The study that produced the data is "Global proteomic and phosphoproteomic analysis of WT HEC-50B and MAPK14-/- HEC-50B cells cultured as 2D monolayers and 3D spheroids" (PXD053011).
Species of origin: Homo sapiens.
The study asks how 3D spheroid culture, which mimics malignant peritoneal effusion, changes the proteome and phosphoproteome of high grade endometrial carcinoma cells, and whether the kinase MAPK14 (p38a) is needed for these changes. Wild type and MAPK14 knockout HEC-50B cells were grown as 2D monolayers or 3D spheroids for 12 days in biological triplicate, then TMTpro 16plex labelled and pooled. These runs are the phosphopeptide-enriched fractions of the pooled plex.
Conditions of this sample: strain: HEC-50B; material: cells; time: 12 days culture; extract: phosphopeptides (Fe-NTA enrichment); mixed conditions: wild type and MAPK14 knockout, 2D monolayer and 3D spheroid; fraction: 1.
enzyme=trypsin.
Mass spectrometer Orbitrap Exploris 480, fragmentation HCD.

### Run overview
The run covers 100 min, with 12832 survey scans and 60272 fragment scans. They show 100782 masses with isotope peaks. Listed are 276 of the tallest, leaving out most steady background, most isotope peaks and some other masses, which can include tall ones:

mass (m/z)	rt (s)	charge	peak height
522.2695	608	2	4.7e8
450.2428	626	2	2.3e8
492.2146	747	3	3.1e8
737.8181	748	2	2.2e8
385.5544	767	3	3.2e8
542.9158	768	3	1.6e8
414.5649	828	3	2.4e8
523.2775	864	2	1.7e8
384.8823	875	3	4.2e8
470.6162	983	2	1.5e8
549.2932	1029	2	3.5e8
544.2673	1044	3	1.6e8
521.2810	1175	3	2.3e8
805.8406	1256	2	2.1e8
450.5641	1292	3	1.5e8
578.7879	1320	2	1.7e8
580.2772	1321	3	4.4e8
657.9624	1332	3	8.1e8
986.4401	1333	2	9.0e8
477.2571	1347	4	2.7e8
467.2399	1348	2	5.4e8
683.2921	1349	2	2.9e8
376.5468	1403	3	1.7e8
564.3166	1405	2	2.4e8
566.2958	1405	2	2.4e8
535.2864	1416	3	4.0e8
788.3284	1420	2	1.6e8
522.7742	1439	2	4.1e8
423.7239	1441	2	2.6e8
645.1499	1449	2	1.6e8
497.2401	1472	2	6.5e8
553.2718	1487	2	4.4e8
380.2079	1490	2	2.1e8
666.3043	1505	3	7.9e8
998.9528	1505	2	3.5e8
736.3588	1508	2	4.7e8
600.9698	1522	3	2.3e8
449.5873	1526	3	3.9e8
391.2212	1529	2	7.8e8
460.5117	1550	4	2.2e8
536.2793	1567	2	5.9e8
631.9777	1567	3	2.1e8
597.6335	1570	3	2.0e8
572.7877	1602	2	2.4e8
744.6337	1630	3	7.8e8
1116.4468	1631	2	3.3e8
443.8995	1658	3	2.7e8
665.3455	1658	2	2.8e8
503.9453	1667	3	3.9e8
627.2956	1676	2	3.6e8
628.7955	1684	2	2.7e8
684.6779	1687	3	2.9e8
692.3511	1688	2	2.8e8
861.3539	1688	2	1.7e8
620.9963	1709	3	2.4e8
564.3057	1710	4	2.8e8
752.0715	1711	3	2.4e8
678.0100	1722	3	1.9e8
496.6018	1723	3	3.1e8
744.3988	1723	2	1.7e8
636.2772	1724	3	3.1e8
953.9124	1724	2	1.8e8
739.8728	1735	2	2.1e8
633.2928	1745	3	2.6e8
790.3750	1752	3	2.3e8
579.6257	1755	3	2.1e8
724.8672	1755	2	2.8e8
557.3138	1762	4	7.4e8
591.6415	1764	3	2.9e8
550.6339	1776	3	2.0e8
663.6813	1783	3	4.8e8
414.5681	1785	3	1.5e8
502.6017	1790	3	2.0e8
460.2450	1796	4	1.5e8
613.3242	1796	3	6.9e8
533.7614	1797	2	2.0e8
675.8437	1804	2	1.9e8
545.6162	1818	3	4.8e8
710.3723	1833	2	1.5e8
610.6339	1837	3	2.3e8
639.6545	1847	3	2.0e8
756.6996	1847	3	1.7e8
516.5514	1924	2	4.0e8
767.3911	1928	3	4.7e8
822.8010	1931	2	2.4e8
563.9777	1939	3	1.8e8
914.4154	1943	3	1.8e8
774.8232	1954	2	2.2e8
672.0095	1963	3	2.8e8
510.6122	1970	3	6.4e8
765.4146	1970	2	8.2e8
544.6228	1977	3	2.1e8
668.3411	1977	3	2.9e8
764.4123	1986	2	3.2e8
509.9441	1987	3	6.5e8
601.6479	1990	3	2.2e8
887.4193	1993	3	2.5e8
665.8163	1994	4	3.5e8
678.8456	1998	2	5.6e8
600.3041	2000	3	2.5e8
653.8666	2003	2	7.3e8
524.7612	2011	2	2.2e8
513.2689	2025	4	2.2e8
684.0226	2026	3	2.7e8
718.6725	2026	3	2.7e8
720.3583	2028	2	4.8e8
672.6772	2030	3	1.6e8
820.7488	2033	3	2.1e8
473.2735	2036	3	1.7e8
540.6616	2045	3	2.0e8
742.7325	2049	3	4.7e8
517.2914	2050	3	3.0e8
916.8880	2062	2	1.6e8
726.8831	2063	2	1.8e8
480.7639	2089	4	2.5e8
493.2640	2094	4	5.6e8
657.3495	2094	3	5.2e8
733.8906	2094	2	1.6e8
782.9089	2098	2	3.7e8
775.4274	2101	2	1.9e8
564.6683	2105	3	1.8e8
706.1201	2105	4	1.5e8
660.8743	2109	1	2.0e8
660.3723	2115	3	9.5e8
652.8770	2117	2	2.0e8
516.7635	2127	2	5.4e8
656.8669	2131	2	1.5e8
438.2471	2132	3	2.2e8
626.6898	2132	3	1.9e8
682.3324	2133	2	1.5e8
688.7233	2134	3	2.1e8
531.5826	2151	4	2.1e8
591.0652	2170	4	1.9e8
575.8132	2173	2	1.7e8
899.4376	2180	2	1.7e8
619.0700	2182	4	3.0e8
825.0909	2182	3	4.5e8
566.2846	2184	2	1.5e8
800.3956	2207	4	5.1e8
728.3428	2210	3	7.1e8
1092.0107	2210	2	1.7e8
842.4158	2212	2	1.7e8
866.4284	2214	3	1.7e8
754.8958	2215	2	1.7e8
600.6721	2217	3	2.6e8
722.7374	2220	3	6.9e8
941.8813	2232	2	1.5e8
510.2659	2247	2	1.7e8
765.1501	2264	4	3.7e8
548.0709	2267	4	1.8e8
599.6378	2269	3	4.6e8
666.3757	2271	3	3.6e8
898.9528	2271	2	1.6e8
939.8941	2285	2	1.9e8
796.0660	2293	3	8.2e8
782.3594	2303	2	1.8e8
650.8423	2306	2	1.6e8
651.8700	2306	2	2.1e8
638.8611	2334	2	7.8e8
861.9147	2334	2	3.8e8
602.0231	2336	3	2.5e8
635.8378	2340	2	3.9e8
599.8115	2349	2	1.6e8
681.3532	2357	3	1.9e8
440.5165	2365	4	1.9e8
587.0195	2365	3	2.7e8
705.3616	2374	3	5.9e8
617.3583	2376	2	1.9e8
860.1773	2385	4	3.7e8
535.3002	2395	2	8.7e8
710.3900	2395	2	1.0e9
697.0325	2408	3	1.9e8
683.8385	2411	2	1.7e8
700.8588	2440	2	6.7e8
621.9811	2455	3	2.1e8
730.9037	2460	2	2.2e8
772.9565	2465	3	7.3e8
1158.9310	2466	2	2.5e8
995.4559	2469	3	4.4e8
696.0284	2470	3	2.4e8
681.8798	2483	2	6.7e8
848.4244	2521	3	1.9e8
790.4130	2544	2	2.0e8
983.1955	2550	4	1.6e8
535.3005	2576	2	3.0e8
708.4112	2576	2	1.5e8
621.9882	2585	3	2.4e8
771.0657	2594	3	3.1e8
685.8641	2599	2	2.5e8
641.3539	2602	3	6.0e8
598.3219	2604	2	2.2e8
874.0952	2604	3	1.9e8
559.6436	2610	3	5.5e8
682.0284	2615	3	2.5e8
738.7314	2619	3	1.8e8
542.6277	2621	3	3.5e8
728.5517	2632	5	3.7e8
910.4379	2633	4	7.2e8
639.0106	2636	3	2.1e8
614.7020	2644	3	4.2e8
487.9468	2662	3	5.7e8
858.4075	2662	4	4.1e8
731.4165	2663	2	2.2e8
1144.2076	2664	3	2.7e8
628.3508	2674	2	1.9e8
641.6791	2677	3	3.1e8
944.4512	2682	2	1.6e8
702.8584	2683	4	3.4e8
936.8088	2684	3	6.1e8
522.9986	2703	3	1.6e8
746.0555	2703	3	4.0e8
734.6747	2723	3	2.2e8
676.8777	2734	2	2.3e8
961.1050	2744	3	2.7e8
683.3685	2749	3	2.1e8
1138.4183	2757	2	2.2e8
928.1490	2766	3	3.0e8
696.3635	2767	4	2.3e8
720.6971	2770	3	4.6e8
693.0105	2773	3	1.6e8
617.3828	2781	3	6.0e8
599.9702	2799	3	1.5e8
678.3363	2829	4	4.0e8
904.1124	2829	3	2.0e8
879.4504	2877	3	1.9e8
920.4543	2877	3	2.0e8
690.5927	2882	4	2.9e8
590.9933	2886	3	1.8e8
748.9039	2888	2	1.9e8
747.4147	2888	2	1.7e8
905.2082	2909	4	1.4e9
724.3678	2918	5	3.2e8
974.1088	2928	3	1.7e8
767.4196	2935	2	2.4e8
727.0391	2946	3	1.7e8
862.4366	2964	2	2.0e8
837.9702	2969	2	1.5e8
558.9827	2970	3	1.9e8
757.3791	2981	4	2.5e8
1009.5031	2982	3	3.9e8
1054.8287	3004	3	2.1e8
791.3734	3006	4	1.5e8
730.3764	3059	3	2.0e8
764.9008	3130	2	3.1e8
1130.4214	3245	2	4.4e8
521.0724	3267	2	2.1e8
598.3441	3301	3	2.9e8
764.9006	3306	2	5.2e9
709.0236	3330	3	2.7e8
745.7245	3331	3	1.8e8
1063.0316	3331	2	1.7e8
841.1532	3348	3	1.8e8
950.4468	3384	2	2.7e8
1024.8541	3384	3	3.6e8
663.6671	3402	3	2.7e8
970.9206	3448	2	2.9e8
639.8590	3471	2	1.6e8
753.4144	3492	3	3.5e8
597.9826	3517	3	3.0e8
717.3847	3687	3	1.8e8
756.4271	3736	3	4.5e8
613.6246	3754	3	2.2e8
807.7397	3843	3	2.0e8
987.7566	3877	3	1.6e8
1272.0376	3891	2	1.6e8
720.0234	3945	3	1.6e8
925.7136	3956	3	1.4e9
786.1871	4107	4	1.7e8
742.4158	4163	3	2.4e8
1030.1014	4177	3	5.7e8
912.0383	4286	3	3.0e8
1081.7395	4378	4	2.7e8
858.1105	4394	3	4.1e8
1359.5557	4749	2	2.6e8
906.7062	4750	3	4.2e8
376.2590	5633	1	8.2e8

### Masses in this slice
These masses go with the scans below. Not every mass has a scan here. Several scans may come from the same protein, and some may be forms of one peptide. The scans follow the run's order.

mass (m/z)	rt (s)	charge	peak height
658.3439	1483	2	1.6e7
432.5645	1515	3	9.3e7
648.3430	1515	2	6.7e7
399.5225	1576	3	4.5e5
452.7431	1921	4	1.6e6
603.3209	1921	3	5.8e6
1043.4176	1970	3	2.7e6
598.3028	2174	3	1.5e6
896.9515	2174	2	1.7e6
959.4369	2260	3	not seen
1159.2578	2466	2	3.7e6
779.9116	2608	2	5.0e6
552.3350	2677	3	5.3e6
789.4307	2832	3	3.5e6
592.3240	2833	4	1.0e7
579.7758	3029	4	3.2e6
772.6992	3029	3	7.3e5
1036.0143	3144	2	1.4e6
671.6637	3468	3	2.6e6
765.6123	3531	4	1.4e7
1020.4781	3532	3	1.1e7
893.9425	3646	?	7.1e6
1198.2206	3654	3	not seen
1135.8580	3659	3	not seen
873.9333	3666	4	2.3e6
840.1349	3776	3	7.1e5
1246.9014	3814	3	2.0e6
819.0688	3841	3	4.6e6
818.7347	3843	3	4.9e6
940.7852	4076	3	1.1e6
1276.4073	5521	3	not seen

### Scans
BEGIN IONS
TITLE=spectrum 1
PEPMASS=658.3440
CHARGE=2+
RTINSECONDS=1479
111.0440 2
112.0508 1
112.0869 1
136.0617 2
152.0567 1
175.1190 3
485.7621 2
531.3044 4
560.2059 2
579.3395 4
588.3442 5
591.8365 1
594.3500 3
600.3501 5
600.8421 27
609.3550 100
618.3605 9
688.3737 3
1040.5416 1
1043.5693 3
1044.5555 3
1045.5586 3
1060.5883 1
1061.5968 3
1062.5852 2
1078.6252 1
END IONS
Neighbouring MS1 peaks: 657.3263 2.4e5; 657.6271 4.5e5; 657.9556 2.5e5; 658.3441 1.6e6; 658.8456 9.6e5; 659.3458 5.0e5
Ion assignments: 112.0869 is imm R-17, 175.1190 is y1, 609.3550 is p-98^2, 688.3737 is y8
Peptide: (+304.21)-S(+79.97)RGLAGASGR
Probability correct: 40%
Protein: Pleckstrin homology-like domain family B member 1 (PHLDB1, Q86UU1), if the peptide is right

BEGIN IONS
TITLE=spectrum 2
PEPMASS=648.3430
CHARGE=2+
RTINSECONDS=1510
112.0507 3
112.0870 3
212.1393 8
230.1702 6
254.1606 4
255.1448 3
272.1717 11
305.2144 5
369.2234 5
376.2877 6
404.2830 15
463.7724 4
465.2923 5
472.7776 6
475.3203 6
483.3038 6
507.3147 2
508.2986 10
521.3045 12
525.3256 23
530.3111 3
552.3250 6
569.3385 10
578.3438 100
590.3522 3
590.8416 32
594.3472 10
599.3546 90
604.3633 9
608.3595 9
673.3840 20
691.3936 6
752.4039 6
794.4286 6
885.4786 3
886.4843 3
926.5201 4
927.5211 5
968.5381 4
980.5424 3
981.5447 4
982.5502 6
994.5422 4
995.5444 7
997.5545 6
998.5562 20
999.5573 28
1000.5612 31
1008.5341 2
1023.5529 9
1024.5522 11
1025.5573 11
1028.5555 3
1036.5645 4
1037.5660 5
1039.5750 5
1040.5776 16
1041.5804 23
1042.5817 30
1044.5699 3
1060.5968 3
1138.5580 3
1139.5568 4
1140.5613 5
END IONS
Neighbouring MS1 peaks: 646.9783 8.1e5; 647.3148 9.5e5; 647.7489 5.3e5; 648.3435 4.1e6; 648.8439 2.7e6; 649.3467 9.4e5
Ion assignments: 112.0870 is imm R-17, 254.1606 is y2-18, 255.1448 is y2-17, 272.1717 is y2, 305.2144 is cleaved tag, 376.2877 is a1, 404.2830 is b1, 463.7724 is b6-98^2, 475.3203 is b2, 507.3147 is y4-18, 508.2986 is y4-17, 525.3256 is y4, 594.3472 is y5-98, 599.3546 is p-98^2, 604.3633 is b3, 673.3840 is b4-98, 794.4286 is y7-98
Peptide: (+304.21)-VAES(+79.97)PRPR
Probability correct: 99%
Protein: Pleckstrin homology-like domain family B member 1 (PHLDB1, Q86UU1)

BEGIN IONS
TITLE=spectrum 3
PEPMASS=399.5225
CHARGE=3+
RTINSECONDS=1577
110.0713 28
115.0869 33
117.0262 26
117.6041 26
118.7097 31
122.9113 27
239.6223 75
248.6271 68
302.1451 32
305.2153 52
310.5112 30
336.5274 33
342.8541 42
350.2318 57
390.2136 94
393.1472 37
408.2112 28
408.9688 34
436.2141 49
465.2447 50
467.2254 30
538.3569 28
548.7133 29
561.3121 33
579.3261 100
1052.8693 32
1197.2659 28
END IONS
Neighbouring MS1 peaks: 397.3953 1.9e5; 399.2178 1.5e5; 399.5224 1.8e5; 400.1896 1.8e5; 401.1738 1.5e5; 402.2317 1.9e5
Ion assignments: no assignments
Peptide: no reliable match

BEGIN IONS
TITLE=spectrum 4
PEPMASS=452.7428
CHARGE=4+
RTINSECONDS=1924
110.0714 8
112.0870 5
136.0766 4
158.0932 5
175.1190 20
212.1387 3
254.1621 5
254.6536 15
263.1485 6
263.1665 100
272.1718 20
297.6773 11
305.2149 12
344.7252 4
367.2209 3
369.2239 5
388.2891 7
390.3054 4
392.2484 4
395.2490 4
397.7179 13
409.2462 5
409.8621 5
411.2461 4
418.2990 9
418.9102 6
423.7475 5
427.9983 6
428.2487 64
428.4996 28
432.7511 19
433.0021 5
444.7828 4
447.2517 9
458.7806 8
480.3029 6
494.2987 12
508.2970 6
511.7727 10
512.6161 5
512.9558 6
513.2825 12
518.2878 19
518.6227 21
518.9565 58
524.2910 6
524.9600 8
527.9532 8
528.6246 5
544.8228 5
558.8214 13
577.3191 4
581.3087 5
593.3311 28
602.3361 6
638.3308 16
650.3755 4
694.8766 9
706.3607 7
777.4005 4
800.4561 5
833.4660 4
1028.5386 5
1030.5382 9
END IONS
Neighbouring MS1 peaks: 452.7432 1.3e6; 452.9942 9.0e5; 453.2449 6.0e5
Ion assignments: 112.0870 is imm R-17, 158.0932 is y1-17, 175.1190 is y1, 254.1621 is y2-18, 254.6536 is y4-17^2, 263.1665 is y4^2, 272.1718 is y2, 297.6773 is y5-98^2, 305.2149 is cleaved tag, 344.7252 is b3^2, 390.3054 is a1, 397.7179 is y7-98^2, 409.2462 is b4^2, 411.2461 is y3-17, 418.2990 is b1, 428.2487 is p-98^4, 428.4996 is p-98^4 M+1, 447.2517 is y8-98^2, 458.7806 is b5^2, 494.2987 is b6^2, 508.2970 is y4-17, 511.7727 is y9-98^2, 558.8214 is b7^2, 593.3311 is b8-98^2, 800.4561 is b4-17
Peptide: (+304.21)-LNREVAES(+79.97)PRPR
Probability correct: 99%
Protein: Pleckstrin homology-like domain family B member 1 (PHLDB1, Q86UU1)

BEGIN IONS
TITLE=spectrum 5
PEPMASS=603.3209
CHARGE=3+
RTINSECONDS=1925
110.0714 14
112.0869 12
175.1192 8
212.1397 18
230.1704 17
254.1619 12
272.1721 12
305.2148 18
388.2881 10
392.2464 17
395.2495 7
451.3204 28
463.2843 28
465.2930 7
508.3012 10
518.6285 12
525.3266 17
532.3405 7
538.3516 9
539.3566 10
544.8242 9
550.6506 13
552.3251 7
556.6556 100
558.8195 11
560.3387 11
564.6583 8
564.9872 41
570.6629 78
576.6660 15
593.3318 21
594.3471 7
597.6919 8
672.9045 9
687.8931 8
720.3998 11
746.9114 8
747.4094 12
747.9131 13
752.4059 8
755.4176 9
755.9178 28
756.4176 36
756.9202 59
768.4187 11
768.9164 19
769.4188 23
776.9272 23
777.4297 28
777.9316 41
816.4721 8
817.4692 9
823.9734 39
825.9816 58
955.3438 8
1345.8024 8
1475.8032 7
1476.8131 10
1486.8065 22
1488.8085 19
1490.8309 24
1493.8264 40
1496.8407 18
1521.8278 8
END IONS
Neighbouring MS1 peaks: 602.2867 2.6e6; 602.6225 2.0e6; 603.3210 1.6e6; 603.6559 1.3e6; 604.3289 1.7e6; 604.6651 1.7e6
The same neutral mass as scan 4, at another charge and at about the same time. Recurring here: that scan's b7^2, y1 and y2.
Ion assignments: 112.0869 is imm R-17, 175.1192 is y1, 254.1619 is y2-18, 272.1721 is y2, 305.2148 is cleaved tag, 508.3012 is y4-17, 525.3266 is y4, 532.3405 is b2, 558.8195 is b7^2, 570.6629 is p-98^3, 593.3318 is b8-98^2, 594.3471 is y5-98
Peptide: (+304.21)-LNREVAES(+79.97)PRPR
Probability correct: 90%
Protein: Pleckstrin homology-like domain family B member 1 (PHLDB1, Q86UU1)

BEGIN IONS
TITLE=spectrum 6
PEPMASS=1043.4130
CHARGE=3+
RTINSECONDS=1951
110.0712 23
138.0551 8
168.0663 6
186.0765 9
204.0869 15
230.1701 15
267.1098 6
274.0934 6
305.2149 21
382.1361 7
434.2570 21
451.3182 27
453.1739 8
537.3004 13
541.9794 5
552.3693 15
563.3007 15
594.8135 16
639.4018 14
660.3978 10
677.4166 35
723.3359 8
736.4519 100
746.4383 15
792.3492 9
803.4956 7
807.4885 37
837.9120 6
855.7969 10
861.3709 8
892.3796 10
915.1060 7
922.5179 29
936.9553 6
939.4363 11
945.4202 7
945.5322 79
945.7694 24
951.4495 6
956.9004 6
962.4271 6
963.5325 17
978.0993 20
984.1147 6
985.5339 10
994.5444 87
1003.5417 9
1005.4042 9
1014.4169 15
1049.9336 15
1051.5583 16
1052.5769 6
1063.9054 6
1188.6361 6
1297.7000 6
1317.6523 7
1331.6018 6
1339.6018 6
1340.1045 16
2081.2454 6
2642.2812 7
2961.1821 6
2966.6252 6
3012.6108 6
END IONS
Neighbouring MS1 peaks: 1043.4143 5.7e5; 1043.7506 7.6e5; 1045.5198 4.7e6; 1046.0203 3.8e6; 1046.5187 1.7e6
Ion assignments: 110.0712 is imm H, 305.2149 is cleaved tag, 382.1361 is int(HED), 434.2570 is b1, 451.3182 is y1, 453.1739 is int(HEDA), 552.3693 is y2, 563.3007 is b2, 594.8135 is y8^2, 639.4018 is y3, 723.3359 is b3, 736.4519 is y4, 792.3492 is b4-98, 807.4885 is y5, 837.9120 is y12^2, 922.5179 is y6, 936.9553 is y14-98^2, 1051.5583 is y7, 1317.6523 is y9
Peptide: (+304.21)-EEC(+57.02)S(+79.97)S(+79.97)TES(+79.97)TQQEHEDAPSTK(+304.21)
Probability correct: 45%
Could also be: (+304.21)-EEC(+57.02)S(+79.97)ST(+79.97)ES(+79.97)TQQEHEDAPSTK(+304.21), probability 25%; (+304.21)-EEC(+57.02)SS(+79.97)T(+79.97)ES(+79.97)TQQEHEDAPSTK(+304.21), probability 15%; (+304.21)-EEC(+57.02)S(+79.97)S(+79.97)T(+79.97)ESTQQEHEDAPSTK(+304.21), probability 5%
Protein: Pleckstrin homology-like domain family B member 1 (PHLDB1, Q86UU1)

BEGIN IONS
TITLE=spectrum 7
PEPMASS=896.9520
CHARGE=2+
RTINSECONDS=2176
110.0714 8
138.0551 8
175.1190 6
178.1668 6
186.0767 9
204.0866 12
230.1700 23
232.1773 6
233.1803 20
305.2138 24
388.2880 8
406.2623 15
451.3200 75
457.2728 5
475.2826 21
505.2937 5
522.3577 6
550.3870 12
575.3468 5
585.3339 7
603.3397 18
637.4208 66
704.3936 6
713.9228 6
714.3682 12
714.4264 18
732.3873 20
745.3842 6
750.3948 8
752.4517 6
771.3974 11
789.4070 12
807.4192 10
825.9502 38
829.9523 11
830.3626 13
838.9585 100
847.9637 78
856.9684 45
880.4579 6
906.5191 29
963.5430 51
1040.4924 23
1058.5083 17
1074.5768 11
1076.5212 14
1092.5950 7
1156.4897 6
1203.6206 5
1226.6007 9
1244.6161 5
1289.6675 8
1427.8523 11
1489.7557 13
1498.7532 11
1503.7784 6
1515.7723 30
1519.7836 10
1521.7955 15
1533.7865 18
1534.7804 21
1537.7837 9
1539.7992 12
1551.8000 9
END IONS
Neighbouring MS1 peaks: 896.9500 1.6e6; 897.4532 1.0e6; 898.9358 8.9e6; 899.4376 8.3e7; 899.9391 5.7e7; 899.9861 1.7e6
Ion assignments: 305.2138 is cleaved tag, 406.2623 is b1, 451.3200 is y1, 475.2826 is b2-98, 550.3870 is y2, 603.3397 is b3-98, 637.4208 is y3, 732.3873 is b4-98, 752.4517 is y4, 789.4070 is b5-98, 830.3626 is b4, 847.9637 is p-98^2, 906.5191 is y6, 963.5430 is y7, 1058.5083 is b8-98, 1074.5768 is y8-18, 1092.5950 is y8, 1156.4897 is b8, 1203.6206 is y9-17, 1244.6161 is b10-98, 1289.6675 is y10-98
Peptide: (+304.21)-TS(+79.97)QEGPGDSVK(+304.21)
Probability correct: 99%
Protein: Kinesin light chain 4 (KLC4, Q9NSK0)

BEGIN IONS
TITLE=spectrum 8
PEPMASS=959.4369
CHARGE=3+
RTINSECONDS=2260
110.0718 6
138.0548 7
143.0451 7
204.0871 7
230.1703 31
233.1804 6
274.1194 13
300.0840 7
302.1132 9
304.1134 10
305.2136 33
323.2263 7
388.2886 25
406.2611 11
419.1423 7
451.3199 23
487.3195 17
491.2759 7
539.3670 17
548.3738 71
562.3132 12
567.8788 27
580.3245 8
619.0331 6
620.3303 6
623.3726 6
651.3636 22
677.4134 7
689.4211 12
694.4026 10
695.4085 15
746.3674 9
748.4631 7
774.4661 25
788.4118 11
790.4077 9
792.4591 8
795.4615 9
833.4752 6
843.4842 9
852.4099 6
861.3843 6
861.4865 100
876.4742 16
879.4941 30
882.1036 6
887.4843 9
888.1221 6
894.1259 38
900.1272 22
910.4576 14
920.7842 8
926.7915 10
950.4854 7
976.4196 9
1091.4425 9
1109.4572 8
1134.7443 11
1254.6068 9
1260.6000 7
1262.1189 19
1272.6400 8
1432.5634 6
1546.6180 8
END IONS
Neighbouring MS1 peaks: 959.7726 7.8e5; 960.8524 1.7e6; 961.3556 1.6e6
Ion assignments: 305.2136 is cleaved tag, 451.3199 is y1, 491.2759 is b2, 539.3670 is y4^2, 548.3738 is y2, 567.8788 is y5^2, 689.4211 is y7^2, 746.3674 is b5-98, 795.4615 is y9-98^2, 861.3843 is b6-98, 976.4196 is b7-98, 1091.4425 is b8-98, 1134.7443 is y5
Peptide: (+304.21)-GEEGS(+79.97)DDDET(+79.97)ENGPK(+304.21)PK(+304.21)
Probability correct: 99%
Protein: RNA polymerase-associated protein CTR9 homolog (CTR9, Q6PD62)

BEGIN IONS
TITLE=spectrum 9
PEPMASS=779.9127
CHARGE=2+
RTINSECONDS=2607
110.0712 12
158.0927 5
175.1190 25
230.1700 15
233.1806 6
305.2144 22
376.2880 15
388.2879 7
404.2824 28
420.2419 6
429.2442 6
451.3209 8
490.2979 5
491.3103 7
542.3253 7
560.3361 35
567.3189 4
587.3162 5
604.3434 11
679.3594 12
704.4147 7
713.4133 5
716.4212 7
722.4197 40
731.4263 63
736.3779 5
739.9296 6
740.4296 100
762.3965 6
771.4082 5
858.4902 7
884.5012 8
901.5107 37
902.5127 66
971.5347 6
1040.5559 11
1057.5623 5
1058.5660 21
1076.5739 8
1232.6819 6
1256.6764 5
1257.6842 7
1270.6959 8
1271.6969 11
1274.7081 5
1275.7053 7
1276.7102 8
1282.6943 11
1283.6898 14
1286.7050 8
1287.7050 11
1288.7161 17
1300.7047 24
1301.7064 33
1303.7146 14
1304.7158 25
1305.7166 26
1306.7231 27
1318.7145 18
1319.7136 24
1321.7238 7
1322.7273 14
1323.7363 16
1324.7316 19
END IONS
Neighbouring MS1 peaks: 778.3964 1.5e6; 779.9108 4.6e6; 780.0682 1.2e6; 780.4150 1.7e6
Ion assignments: 158.0927 is y1-17, 175.1190 is y1, 305.2144 is cleaved tag, 376.2880 is a1, 404.2824 is b1, 490.2979 is y4, 491.3103 is b2, 560.3361 is b3-98, 587.3162 is y5-17, 604.3434 is y5, 901.5107 is y8, 1057.5623 is y10-98
Peptide: (+304.21)-VSS(+79.97)PTVNTTLR
Probability correct: 98%
Protein: Kinesin light chain 4 (KLC4, Q9NSK0)

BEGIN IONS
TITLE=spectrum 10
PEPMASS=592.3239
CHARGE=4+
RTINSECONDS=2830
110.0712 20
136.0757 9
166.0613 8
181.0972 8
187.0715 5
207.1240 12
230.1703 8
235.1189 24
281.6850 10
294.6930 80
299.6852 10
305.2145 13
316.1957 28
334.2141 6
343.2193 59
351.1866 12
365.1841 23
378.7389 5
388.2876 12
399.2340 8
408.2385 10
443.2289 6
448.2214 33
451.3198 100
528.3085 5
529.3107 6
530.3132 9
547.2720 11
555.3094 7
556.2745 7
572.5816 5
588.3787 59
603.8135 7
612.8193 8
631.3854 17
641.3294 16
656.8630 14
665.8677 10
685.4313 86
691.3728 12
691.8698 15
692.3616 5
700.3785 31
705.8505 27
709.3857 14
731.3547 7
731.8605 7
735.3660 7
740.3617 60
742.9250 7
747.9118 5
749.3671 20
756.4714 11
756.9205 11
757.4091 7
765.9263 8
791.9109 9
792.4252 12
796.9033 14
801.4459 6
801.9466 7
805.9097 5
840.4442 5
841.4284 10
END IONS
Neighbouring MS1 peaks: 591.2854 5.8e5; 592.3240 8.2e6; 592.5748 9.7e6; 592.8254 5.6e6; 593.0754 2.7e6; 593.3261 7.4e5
Ion assignments: 110.0712 is imm H, 187.0715 is int(GE), 207.1240 is int(PH-28), 235.1189 is int(PH), 281.6850 is b2^2, 294.6930 is y2^2, 305.2145 is cleaved tag, 316.1957 is b3-98^2, 343.2193 is y3^2, 365.1841 is b3^2, 378.7389 is y4^2, 408.2385 is b5-98^2, 448.2214 is b5-18^2, 451.3198 is y1, 547.2720 is b7-18^2, 556.2745 is b7^2, 588.3787 is y2, 603.8135 is b8-18^2, 612.8193 is b8^2, 631.3854 is b3-98, 641.3294 is b9^2, 656.8630 is b10-98^2, 685.4313 is y3, 700.3785 is b11-98^2, 705.8505 is b10^2, 740.3617 is b11-18^2, 749.3671 is b11^2, 756.4714 is y4, 756.9205 is b12-98^2, 796.9033 is b12-18^2, 805.9097 is b12^2, 841.4284 is b13^2
Peptide: (+304.21)-TRS(+79.97)PSPTLGESLAPHK(+304.21)
Probability correct: 95%
Protein: Pleckstrin homology-like domain family B member 1 (PHLDB1, Q86UU1)

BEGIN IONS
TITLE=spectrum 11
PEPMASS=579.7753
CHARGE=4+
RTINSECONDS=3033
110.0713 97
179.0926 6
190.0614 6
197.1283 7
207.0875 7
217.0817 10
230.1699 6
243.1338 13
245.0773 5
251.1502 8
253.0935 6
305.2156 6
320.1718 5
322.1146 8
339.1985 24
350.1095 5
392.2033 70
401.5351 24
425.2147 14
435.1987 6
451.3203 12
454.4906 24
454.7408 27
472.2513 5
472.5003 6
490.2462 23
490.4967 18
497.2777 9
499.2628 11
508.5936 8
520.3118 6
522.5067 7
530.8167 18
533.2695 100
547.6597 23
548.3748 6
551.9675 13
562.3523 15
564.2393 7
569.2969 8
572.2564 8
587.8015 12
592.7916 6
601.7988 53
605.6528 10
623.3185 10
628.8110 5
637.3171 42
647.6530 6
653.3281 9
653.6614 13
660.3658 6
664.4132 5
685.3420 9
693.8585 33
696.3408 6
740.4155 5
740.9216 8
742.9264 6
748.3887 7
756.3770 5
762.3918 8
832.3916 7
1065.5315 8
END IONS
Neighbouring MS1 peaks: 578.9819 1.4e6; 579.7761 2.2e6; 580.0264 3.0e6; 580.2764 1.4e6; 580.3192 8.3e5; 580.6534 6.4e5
Ion assignments: 110.0713 is imm H, 217.0817 is int(TD), 243.1338 is y2-18, 245.0773 is int(DE), 251.1502 is int(LH), 253.0935 is int(DH), 305.2156 is cleaved tag, 339.1985 is b3^2, 401.5351 is b7^3, 425.2147 is b8^3, 508.5936 is b10^3, 533.2695 is b6^2, 592.7916 is b7-18^2, 601.7988 is b7^2, 637.3171 is b8^2, 660.3658 is b3-17, 685.3420 is b9-17^2, 693.8585 is b9^2, 762.3918 is b10^2, 832.3916 is y7-98, 1065.5315 is b6
Peptide: (+304.21)-RTDLC(+57.02)DHALHIS(+79.97)HDEL
Probability correct: 99%
Protein: Protein canopy homolog 2 (CNPY2, Q9Y2B0)

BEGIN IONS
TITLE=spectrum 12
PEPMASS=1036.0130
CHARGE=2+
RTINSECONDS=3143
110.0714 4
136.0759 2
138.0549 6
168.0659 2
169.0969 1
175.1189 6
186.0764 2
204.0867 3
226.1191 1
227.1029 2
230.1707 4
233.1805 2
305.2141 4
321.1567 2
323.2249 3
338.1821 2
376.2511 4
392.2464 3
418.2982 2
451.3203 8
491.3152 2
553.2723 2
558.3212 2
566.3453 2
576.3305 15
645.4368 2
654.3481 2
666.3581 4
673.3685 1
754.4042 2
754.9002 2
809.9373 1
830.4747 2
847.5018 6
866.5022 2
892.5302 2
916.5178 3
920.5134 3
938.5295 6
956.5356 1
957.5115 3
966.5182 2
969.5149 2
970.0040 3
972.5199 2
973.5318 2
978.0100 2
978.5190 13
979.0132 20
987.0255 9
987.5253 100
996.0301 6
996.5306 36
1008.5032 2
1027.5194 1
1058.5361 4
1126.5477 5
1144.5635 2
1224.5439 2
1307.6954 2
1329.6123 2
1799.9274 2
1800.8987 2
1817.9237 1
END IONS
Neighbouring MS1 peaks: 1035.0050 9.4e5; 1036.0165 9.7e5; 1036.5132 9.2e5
Ion assignments: 136.0759 is imm Y, 175.1189 is y1, 305.2141 is cleaved tag, 321.1567 is y2-17, 338.1821 is y2, 376.2511 is b1, 553.2723 is y4, 645.4368 is b3, 654.3481 is b9-98^2, 666.3581 is y5, 754.4042 is b11-98^2, 754.9002 is b11-98^2 M+1, 830.4747 is b5-17, 847.5018 is b5, 916.5178 is b6-98, 987.0255 is p-98^2, 1126.5477 is y9-98, 1307.6954 is b9-98
Peptide: (+304.21)-ALRSDS(+79.97)YVELSQYR
Probability correct: 99%
Protein: Nuclear cap-binding protein subunit 2 (NCBP2, P52298)

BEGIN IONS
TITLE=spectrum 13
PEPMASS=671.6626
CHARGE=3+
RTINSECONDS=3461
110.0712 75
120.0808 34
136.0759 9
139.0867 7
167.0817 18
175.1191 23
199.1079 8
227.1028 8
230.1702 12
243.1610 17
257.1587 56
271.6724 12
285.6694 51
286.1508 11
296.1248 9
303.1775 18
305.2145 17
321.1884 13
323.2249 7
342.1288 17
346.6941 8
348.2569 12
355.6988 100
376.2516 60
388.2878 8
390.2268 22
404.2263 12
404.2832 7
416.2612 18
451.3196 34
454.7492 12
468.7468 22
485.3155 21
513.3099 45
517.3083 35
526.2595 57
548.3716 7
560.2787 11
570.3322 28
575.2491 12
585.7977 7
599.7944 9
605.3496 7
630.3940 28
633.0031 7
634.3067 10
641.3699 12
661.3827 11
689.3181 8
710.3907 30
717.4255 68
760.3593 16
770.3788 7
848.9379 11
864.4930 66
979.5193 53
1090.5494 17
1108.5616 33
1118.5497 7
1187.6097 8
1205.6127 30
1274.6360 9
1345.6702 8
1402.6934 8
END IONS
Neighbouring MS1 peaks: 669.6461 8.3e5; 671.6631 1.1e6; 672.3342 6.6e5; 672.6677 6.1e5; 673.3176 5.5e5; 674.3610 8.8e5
Ion assignments: 110.0712 is imm H, 120.0808 is imm F, 175.1191 is y1, 199.1079 is int(PE-28), 227.1028 is int(PE), 257.1587 is b2^2, 285.6694 is b3^2, 286.1508 is y3-17, 303.1775 is y3, 305.2145 is cleaved tag, 321.1884 is b4^2, 342.1288 is int(PED), 348.2569 is a1, 355.6988 is b5-98^2, 376.2516 is b1, 404.2263 is b6-98^2, 416.2612 is y4, 468.7468 is b7-98^2, 485.3155 is a2, 513.3099 is b2, 517.3083 is y5, 526.2595 is b8-98^2, 570.3322 is b3, 575.2491 is b8^2, 599.7944 is b9-98^2, 630.3940 is y6, 641.3699 is b4, 689.3181 is int(PEDFSL), 710.3907 is b5-98, 717.4255 is y7, 770.3788 is y15-98^2, 864.4930 is y8, 979.5193 is y9, 1090.5494 is y10-18, 1108.5616 is y10, 1187.6097 is y11-18, 1205.6127 is y11, 1274.6360 is y12-98, 1345.6702 is y13-98, 1402.6934 is y14-98
Peptide: (+304.21)-AHGAS(+79.97)PEDFSLTLGAR
Probability correct: 99%
Protein: Pleckstrin homology-like domain family B member 1 (PHLDB1, Q86UU1)

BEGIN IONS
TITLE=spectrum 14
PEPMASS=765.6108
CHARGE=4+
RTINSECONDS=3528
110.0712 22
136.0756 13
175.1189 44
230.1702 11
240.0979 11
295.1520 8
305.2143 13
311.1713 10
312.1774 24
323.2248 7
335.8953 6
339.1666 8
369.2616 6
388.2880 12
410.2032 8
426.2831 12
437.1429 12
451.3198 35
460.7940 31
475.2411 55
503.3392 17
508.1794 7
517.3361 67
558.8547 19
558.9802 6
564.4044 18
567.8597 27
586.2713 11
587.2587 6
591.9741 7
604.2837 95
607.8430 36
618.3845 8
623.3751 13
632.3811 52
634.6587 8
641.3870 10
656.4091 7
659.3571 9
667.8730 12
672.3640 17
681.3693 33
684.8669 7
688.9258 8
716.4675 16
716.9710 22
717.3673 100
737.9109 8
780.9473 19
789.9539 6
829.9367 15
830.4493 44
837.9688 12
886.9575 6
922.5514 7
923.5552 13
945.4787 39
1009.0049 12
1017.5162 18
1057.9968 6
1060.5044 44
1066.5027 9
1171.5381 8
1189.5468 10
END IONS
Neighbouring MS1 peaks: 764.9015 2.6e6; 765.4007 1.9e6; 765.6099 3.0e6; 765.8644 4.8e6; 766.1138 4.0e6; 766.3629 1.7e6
Ion assignments: 110.0712 is imm H, 136.0756 is imm Y, 175.1189 is y1, 295.1520 is y2-17, 305.2143 is cleaved tag, 312.1774 is y2, 369.2616 is b1^2, 426.2831 is b2^2, 460.7940 is b3-98^2, 475.2411 is y3, 517.3361 is b4-98^2, 567.8597 is b5-98^2, 586.2713 is y4-18, 587.2587 is y4-17, 604.2837 is y4, 607.8430 is b5-18^2, 632.3811 is b6-98^2, 672.3640 is b6-18^2, 681.3693 is b6^2, 688.9258 is b7-98^2, 717.3673 is y5, 737.9109 is b7^2, 829.9367 is b9-98^2, 830.4493 is y6, 886.9575 is b10-98^2, 945.4787 is y7, 1060.5044 is y8, 1066.5027 is b13-98^2, 1171.5381 is y9-18, 1189.5468 is y9
Peptide: (+304.21)-K(+304.21)NS(+79.97)ITEIS(+79.97)DNEDDLLEYHR
Probability correct: 98%
Protein: Pleckstrin homology-like domain family B member 1 (PHLDB1, Q86UU1)

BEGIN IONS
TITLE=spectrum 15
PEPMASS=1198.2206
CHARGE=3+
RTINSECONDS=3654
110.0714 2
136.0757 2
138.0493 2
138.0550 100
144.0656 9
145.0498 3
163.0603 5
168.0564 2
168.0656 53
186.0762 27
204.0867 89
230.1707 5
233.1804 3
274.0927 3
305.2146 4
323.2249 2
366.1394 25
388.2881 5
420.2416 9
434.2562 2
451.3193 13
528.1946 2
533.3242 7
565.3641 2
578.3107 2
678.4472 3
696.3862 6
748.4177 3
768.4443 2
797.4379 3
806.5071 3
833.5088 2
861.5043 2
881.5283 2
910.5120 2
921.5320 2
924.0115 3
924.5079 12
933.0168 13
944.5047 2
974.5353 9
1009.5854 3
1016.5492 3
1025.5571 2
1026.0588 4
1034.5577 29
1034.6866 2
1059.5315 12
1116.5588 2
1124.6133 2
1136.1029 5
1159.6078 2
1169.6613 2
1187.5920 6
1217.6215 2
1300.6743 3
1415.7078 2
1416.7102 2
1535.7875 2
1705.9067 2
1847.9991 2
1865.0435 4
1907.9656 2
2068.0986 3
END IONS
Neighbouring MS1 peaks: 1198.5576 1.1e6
Ion assignments: 136.0757 is imm Y, 138.0550 is HexNAc fragment oxonium, 144.0656 is HexNAc fragment oxonium, 168.0656 is HexNAc-2H2O oxonium, 186.0762 is HexNAc-H2O oxonium, 204.0867 is HexNAc oxonium, 305.2146 is cleaved tag, 366.1394 is HexHexNAc oxonium, 420.2416 is b1, 451.3193 is y1, 528.1946 is Hex2HexNAc oxonium, 533.3242 is b2, 565.3641 is y2, 678.4472 is y3, 696.3862 is b3, 797.4379 is b4, 806.5071 is y5, 921.5320 is y6, 933.0168 is Y0^2, 944.5047 is b5, 1034.5577 is Y1^2, 1059.5315 is b6, 1116.5588 is b7, 1136.1029 is Y2^2, 1187.5920 is b8, 1300.6743 is b9, 1865.0435 is Y0, 2068.0986 is Y1
Peptide: (+304.21)-DIYTFDGALNK(+304.21) carrying about 1728 Da of N-glycan of unsettled composition
Probability correct: 90%
Protein: Leukocyte surface antigen CD47 (CD47, Q08722)

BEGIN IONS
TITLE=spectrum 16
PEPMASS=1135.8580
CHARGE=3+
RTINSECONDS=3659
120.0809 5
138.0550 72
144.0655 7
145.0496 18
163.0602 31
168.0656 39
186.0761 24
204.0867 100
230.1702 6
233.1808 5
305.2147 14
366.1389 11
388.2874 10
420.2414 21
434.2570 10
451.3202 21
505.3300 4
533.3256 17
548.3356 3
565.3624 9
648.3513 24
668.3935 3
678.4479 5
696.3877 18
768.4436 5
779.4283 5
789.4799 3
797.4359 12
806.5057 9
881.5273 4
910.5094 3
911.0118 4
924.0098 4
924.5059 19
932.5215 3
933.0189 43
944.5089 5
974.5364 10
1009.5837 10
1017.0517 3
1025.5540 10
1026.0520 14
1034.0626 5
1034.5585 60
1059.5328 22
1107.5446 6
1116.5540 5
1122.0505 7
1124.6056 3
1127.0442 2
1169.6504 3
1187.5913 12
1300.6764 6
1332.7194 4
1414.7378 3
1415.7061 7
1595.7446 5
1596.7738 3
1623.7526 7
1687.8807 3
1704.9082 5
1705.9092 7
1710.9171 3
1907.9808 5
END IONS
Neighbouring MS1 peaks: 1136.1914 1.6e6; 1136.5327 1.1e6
Ion assignments: 120.0809 is imm F, 138.0550 is HexNAc fragment oxonium, 144.0655 is HexNAc fragment oxonium, 168.0656 is HexNAc-2H2O oxonium, 186.0761 is HexNAc-H2O oxonium, 204.0867 is HexNAc oxonium, 305.2147 is cleaved tag, 366.1389 is HexHexNAc oxonium, 420.2414 is b1, 451.3202 is y1, 505.3300 is a2, 533.3256 is b2, 548.3356 is y2-17, 565.3624 is y2, 668.3935 is a3, 678.4479 is y3, 696.3877 is b3, 779.4283 is b4-18, 789.4799 is y5-17, 797.4359 is b4, 806.5057 is y5, 933.0189 is Y0^2, 944.5089 is b5, 1034.5585 is Y1^2, 1059.5328 is b6, 1116.5540 is b7, 1169.6504 is y8, 1187.5913 is b8, 1300.6764 is b9, 1332.7194 is y9
Peptide: (+304.21)-DIYTFDGALN(+1540.53)K(+304.21)
Probability correct: 90%
Protein: Leukocyte surface antigen CD47 (CD47, Q08722)

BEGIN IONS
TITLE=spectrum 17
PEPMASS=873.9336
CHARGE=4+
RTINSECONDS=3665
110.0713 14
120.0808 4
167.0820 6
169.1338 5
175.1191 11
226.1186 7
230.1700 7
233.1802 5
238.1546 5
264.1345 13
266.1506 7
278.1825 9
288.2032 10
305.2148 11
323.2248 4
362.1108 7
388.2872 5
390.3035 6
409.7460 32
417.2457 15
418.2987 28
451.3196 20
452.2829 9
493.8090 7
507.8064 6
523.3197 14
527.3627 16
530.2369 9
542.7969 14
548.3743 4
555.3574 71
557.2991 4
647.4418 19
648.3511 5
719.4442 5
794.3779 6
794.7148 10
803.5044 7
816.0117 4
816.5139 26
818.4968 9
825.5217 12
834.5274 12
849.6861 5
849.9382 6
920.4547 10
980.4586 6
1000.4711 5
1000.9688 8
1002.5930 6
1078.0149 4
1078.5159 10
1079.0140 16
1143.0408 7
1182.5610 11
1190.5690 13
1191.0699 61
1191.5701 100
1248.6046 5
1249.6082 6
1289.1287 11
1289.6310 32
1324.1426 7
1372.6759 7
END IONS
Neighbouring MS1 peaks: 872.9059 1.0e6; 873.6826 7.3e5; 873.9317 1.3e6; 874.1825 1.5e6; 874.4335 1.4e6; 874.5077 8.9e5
Ion assignments: 110.0713 is imm H, 120.0808 is imm F, 175.1191 is y1, 278.1825 is b2^2, 288.2032 is y2, 305.2148 is cleaved tag, 362.1108 is int(PPS(+79.97)), 390.3035 is a1, 409.7460 is b5-98^2, 417.2457 is y3, 418.2987 is b1, 507.8064 is b7-98^2, 527.3627 is a2, 555.3574 is b2, 1078.0149 is y19^2, 1078.5159 is y19^2 M+1, 1079.0140 is y19^2 M+2, 1190.5690 is y21^2, 1191.0699 is y21^2 M+1, 1191.5701 is y21^2 M+2, 1248.6046 is y11, 1249.6082 is y11 M+1
Peptide: (+304.21)-LHPPS(+79.97)PVPQGVC(+57.02)PAHREPLAAFC(+57.02)GDELR picked at isotope +1
Probability correct: 90%
Protein: E3 ubiquitin-protein ligase TRIM11 (TRIM11, Q96F44)

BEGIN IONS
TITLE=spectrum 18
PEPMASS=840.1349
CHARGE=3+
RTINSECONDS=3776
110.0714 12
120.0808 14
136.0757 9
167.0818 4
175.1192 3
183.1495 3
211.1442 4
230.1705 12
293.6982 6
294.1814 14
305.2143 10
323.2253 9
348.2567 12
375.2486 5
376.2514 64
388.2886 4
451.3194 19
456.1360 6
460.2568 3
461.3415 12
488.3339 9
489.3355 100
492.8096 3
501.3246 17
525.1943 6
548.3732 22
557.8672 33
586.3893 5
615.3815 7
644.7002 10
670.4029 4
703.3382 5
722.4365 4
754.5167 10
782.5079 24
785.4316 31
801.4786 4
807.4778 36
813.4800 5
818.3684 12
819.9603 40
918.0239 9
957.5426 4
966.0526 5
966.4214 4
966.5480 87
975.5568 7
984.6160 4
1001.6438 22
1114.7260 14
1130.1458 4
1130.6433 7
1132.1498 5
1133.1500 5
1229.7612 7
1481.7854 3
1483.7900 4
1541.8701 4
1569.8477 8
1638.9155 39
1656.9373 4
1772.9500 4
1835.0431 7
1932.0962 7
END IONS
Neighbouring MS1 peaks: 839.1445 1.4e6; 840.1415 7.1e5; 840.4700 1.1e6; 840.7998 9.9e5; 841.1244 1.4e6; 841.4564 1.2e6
Ion assignments: 183.1495 is int(LP-28), 211.1442 is int(LP), 294.1814 is int(PPV), 305.2143 is cleaved tag, 348.2567 is a1, 376.2514 is b1, 451.3194 is y1, 461.3415 is a2, 489.3355 is b2, 492.8096 is y6-17^2, 501.3246 is y6^2, 548.3732 is y2, 557.8672 is y7^2, 586.3893 is b3, 615.3815 is y8^2, 754.5167 is a5, 782.5079 is b5, 807.4778 is p-98^3, 819.9603 is y12-98^2, 918.0239 is y14-98^2, 966.5480 is y15-98^2, 984.6160 is y6-17, 1001.6438 is y6, 1114.7260 is y7, 1229.7612 is y8, 1541.8701 is y11-98, 1638.9155 is y12-98, 1835.0431 is y14-98, 1932.0962 is y15-98
Peptide: (+304.21)-ALPPVPS(+79.97)QDDIPLSRPK(+304.21)
Probability correct: 99%
Protein: Transmembrane protein 237 (TMEM237, Q96Q45)

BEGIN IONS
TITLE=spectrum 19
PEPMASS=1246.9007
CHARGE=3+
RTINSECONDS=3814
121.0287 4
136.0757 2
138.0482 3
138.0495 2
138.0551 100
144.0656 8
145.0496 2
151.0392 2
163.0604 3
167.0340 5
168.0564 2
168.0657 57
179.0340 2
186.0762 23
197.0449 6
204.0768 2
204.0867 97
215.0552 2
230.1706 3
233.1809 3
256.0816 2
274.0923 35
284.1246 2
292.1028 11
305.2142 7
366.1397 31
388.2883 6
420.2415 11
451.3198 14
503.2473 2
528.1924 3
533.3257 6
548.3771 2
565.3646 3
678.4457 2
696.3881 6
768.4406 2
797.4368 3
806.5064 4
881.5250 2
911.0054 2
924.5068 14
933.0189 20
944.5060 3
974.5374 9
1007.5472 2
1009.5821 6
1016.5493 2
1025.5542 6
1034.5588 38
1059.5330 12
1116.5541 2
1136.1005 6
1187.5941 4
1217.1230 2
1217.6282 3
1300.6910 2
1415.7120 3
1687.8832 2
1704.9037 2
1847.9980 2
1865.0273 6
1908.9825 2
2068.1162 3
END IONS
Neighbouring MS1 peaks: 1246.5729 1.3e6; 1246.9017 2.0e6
Ion assignments: 136.0757 is imm Y, 138.0551 is HexNAc fragment oxonium, 144.0656 is HexNAc fragment oxonium, 168.0657 is HexNAc-2H2O oxonium, 186.0762 is HexNAc-H2O oxonium, 204.0867 is HexNAc oxonium, 274.0923 is NeuAc-H2O oxonium, 292.1028 is NeuAc oxonium, 305.2142 is cleaved tag, 366.1397 is HexHexNAc oxonium, 420.2415 is b1, 451.3198 is y1, 528.1924 is Hex2HexNAc oxonium, 533.3257 is b2, 565.3646 is y2, 678.4457 is y3, 696.3881 is b3, 797.4368 is b4, 806.5064 is y5, 933.0189 is Y0^2, 944.5060 is b5, 1034.5588 is Y1^2, 1059.5330 is b6, 1116.5541 is b7, 1136.1005 is Y2^2, 1187.5941 is b8, 1217.1230 is Y3^2, 1217.6282 is Y3^2 M+1, 1865.0273 is Y0, 2068.1162 is Y1
Peptide: (+304.21)-DIYTFDGALN(+1872.65)K(+304.21) picked at isotope +1
Probability correct: 90%
Protein: Leukocyte surface antigen CD47 (CD47, Q08722)

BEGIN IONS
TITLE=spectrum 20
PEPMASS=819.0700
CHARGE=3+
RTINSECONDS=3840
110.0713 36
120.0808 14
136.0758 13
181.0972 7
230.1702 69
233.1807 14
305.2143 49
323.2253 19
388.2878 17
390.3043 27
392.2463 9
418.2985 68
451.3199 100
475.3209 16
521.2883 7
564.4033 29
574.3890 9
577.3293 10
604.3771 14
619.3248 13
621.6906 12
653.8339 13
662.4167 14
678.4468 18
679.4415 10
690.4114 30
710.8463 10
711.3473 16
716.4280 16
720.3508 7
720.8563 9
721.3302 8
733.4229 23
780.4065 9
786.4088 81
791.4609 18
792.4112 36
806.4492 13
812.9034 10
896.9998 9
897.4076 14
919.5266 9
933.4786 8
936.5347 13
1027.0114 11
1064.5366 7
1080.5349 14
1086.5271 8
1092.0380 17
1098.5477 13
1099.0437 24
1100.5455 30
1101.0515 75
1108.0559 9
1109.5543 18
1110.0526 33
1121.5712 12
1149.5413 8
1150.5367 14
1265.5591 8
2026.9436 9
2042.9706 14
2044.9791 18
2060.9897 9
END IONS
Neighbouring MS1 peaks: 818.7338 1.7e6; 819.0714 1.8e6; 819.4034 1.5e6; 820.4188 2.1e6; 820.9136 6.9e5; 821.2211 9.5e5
Ion assignments: 305.2143 is cleaved tag, 390.3043 is a1, 418.2985 is b1, 451.3199 is y1, 564.4033 is y2, 604.3771 is b2, 678.4468 is y3, 710.8463 is b9-98^2, 711.3473 is b9-98^2 M+1, 733.4229 is b3, 933.4786 is b5-18, 936.5347 is y5, 1080.5349 is b6
Peptide: (+304.21)-LWESMERS(+79.97)DEENLK(+304.21) picked at isotope +1
Probability correct: 75%
Could also be: (+304.21)-LWES(+79.97)MERSDEENLK(+304.21) picked at isotope +1, probability 20%
Protein: Pleckstrin homology-like domain family B member 1 (PHLDB1, Q86UU1)

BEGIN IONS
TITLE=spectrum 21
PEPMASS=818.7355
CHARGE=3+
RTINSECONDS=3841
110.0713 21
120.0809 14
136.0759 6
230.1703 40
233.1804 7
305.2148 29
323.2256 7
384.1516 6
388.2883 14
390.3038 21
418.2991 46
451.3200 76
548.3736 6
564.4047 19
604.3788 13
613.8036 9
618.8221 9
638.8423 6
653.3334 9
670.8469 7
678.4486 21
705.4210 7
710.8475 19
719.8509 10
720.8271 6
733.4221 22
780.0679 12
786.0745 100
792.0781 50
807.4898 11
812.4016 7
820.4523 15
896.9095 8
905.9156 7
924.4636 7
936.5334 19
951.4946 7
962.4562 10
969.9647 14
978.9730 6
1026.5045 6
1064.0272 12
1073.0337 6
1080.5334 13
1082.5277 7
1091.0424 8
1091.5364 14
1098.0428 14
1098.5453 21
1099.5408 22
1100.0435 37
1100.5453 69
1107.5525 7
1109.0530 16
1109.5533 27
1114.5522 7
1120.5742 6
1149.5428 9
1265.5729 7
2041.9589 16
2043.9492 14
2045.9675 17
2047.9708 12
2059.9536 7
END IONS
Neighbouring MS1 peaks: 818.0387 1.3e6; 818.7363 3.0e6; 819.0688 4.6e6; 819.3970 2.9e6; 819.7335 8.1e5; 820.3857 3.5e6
Ion assignments: 305.2148 is cleaved tag, 390.3038 is a1, 418.2991 is b1, 451.3200 is y1, 564.4047 is y2, 604.3788 is b2, 618.8221 is b7^2, 638.8423 is y8-98^2, 653.3334 is b8-98^2, 678.4486 is y3, 705.4210 is a3, 710.8475 is b9-98^2, 733.4221 is b3, 786.0745 is p-98^3, 807.4898 is y4, 812.4016 is y11-98^2, 820.4523 is b4, 896.9095 is b12-98^2, 936.5334 is y5, 951.4946 is b5, 969.9647 is y13-98^2, 1080.5334 is b6, 1120.5742 is y7-98
Peptide: (+304.21)-LWESMERS(+79.97)DEENLK(+304.21)
Probability correct: 99%
Protein: Pleckstrin homology-like domain family B member 1 (PHLDB1, Q86UU1)

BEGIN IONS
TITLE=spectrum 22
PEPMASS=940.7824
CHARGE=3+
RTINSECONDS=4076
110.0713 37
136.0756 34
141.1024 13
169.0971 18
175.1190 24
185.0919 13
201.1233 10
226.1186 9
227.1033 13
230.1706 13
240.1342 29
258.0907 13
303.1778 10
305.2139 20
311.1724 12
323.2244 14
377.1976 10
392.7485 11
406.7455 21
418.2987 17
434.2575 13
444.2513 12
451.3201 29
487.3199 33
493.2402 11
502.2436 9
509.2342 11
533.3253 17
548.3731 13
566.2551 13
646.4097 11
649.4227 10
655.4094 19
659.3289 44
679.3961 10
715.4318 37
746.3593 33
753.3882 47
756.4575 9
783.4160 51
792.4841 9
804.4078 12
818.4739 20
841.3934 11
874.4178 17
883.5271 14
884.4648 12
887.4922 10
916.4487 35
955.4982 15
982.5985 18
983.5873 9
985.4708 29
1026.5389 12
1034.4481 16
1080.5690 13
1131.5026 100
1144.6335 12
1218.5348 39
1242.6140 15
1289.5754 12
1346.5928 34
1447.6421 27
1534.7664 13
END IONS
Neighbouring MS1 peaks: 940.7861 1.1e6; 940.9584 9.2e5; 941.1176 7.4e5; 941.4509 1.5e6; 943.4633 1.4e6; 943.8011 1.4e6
Ion assignments: 136.0756 is imm Y, 141.1024 is int(PA-28), 169.0971 is int(PA), 175.1190 is y1, 185.0919 is int(SP), 201.1233 is int(SL), 258.0907 is int(PC(+57.02)), 303.1778 is y2, 305.2139 is cleaved tag, 418.2987 is b1, 487.3199 is b2-98, 566.2551 is y9^2, 655.4094 is b4-98, 659.3289 is y5, 746.3593 is y6, 753.3882 is b4, 818.4739 is b5-98, 874.4178 is y7, 916.4487 is b5, 985.4708 is b6-18, 1034.4481 is y8, 1131.5026 is y9, 1218.5348 is y10, 1242.6140 is b9-18, 1289.5754 is y11, 1346.5928 is y12, 1447.6421 is y13
Peptide: (+304.21)-LS(+79.97)PAYSLGSLTGASPC(+57.02)QSPC(+57.02)VQR
Probability correct: 99%
Protein: Pleckstrin homology-like domain family B member 1 (PHLDB1, Q86UU1)

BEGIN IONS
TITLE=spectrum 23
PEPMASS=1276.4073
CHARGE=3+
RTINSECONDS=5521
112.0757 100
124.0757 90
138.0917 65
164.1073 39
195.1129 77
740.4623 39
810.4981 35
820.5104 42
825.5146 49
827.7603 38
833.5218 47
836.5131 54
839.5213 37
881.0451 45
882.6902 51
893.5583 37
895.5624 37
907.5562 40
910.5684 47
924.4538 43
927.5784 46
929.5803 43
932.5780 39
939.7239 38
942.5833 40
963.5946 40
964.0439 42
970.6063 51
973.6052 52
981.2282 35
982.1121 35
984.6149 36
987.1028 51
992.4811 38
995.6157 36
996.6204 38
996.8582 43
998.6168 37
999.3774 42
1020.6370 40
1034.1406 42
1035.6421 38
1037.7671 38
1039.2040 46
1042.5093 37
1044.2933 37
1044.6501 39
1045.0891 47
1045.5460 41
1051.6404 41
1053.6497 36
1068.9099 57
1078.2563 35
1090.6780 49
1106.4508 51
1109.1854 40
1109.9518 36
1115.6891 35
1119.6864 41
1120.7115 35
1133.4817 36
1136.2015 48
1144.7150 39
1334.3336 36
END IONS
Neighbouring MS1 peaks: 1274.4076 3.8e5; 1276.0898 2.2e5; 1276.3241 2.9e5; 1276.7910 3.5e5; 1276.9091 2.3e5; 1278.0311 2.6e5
Ion assignments: no assignments
Peptide: not identified

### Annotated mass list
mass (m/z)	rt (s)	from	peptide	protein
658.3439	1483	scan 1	(+304.21)-S(+79.97)RGLAGASGR (only a guess)	PHLDB1, if the peptide is right
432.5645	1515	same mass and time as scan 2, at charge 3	(+304.21)-VAES(+79.97)PRPR	PHLDB1
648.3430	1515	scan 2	(+304.21)-VAES(+79.97)PRPR	PHLDB1
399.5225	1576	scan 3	unassigned	-
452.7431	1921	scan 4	(+304.21)-LNREVAES(+79.97)PRPR	PHLDB1
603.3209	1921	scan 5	(+304.21)-LNREVAES(+79.97)PRPR	PHLDB1
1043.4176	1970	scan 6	(+304.21)-EEC(+57.02)S(+79.97)S(+79.97)TES(+79.97)TQQEHEDAPSTK(+304.21) (site uncertain)	PHLDB1
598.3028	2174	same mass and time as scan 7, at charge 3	(+304.21)-TS(+79.97)QEGPGDSVK(+304.21)	KLC4
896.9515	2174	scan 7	(+304.21)-TS(+79.97)QEGPGDSVK(+304.21)	KLC4
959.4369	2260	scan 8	(+304.21)-GEEGS(+79.97)DDDET(+79.97)ENGPK(+304.21)PK(+304.21)	CTR9
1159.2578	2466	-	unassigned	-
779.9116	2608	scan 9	(+304.21)-VSS(+79.97)PTVNTTLR	KLC4
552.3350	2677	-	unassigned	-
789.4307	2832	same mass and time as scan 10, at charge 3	(+304.21)-TRS(+79.97)PSPTLGESLAPHK(+304.21)	PHLDB1
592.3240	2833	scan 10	(+304.21)-TRS(+79.97)PSPTLGESLAPHK(+304.21)	PHLDB1
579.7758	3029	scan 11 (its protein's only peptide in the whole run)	(+304.21)-RTDLC(+57.02)DHALHIS(+79.97)HDEL	CNPY2 (rests on one peptide)
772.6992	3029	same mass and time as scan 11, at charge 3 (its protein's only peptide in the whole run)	(+304.21)-RTDLC(+57.02)DHALHIS(+79.97)HDEL	CNPY2 (rests on one peptide)
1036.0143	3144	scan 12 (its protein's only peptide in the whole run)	(+304.21)-ALRSDS(+79.97)YVELSQYR	NCBP2 (rests on one peptide)
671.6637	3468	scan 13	(+304.21)-AHGAS(+79.97)PEDFSLTLGAR	PHLDB1
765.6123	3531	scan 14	(+304.21)-K(+304.21)NS(+79.97)ITEIS(+79.97)DNEDDLLEYHR	PHLDB1
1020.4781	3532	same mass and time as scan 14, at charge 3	(+304.21)-K(+304.21)NS(+79.97)ITEIS(+79.97)DNEDDLLEYHR	PHLDB1
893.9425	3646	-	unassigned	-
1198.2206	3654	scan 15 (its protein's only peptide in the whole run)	(+304.21)-DIYTFDGALNK(+304.21) plus an N-glycan near 1728 Da; its composition is open	CD47 (rests on one peptide)
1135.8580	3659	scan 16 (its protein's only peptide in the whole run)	(+304.21)-DIYTFDGALN(+1540.53)K(+304.21)	CD47 (rests on one peptide)
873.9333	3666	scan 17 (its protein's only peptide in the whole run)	(+304.21)-LHPPS(+79.97)PVPQGVC(+57.02)PAHREPLAAFC(+57.02)GDELR picked at isotope +1	TRIM11 (rests on one peptide)
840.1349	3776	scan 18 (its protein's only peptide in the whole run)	(+304.21)-ALPPVPS(+79.97)QDDIPLSRPK(+304.21)	TMEM237 (rests on one peptide)
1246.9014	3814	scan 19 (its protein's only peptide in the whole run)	(+304.21)-DIYTFDGALN(+1872.65)K(+304.21) picked at isotope +1	CD47 (rests on one peptide)
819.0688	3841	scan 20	(+304.21)-LWESMERS(+79.97)DEENLK(+304.21) picked at isotope +1 (site uncertain)	PHLDB1
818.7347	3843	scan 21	(+304.21)-LWESMERS(+79.97)DEENLK(+304.21)	PHLDB1
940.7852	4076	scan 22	(+304.21)-LS(+79.97)PAYSLGSLTGASPC(+57.02)QSPC(+57.02)VQR	PHLDB1
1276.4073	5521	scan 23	unassigned	-

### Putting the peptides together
- Scans 2, 4, 5, 6, 10, 13, 14, 20, 21 and 22: 8 peptides of Pleckstrin homology-like domain family B member 1 (PHLDB1, Q86UU1). These scans cover residues 482-493, 497-512, 516-531, 538-560, 576-594 and 675-708 of its 1377 residues. Scan 1 may belong here too.
- Scans 7 and 9: 2 peptides of Kinesin light chain 4 (KLC4, Q9NSK0). These scans cover residues 458-468 and 518-528 of its 619 residues.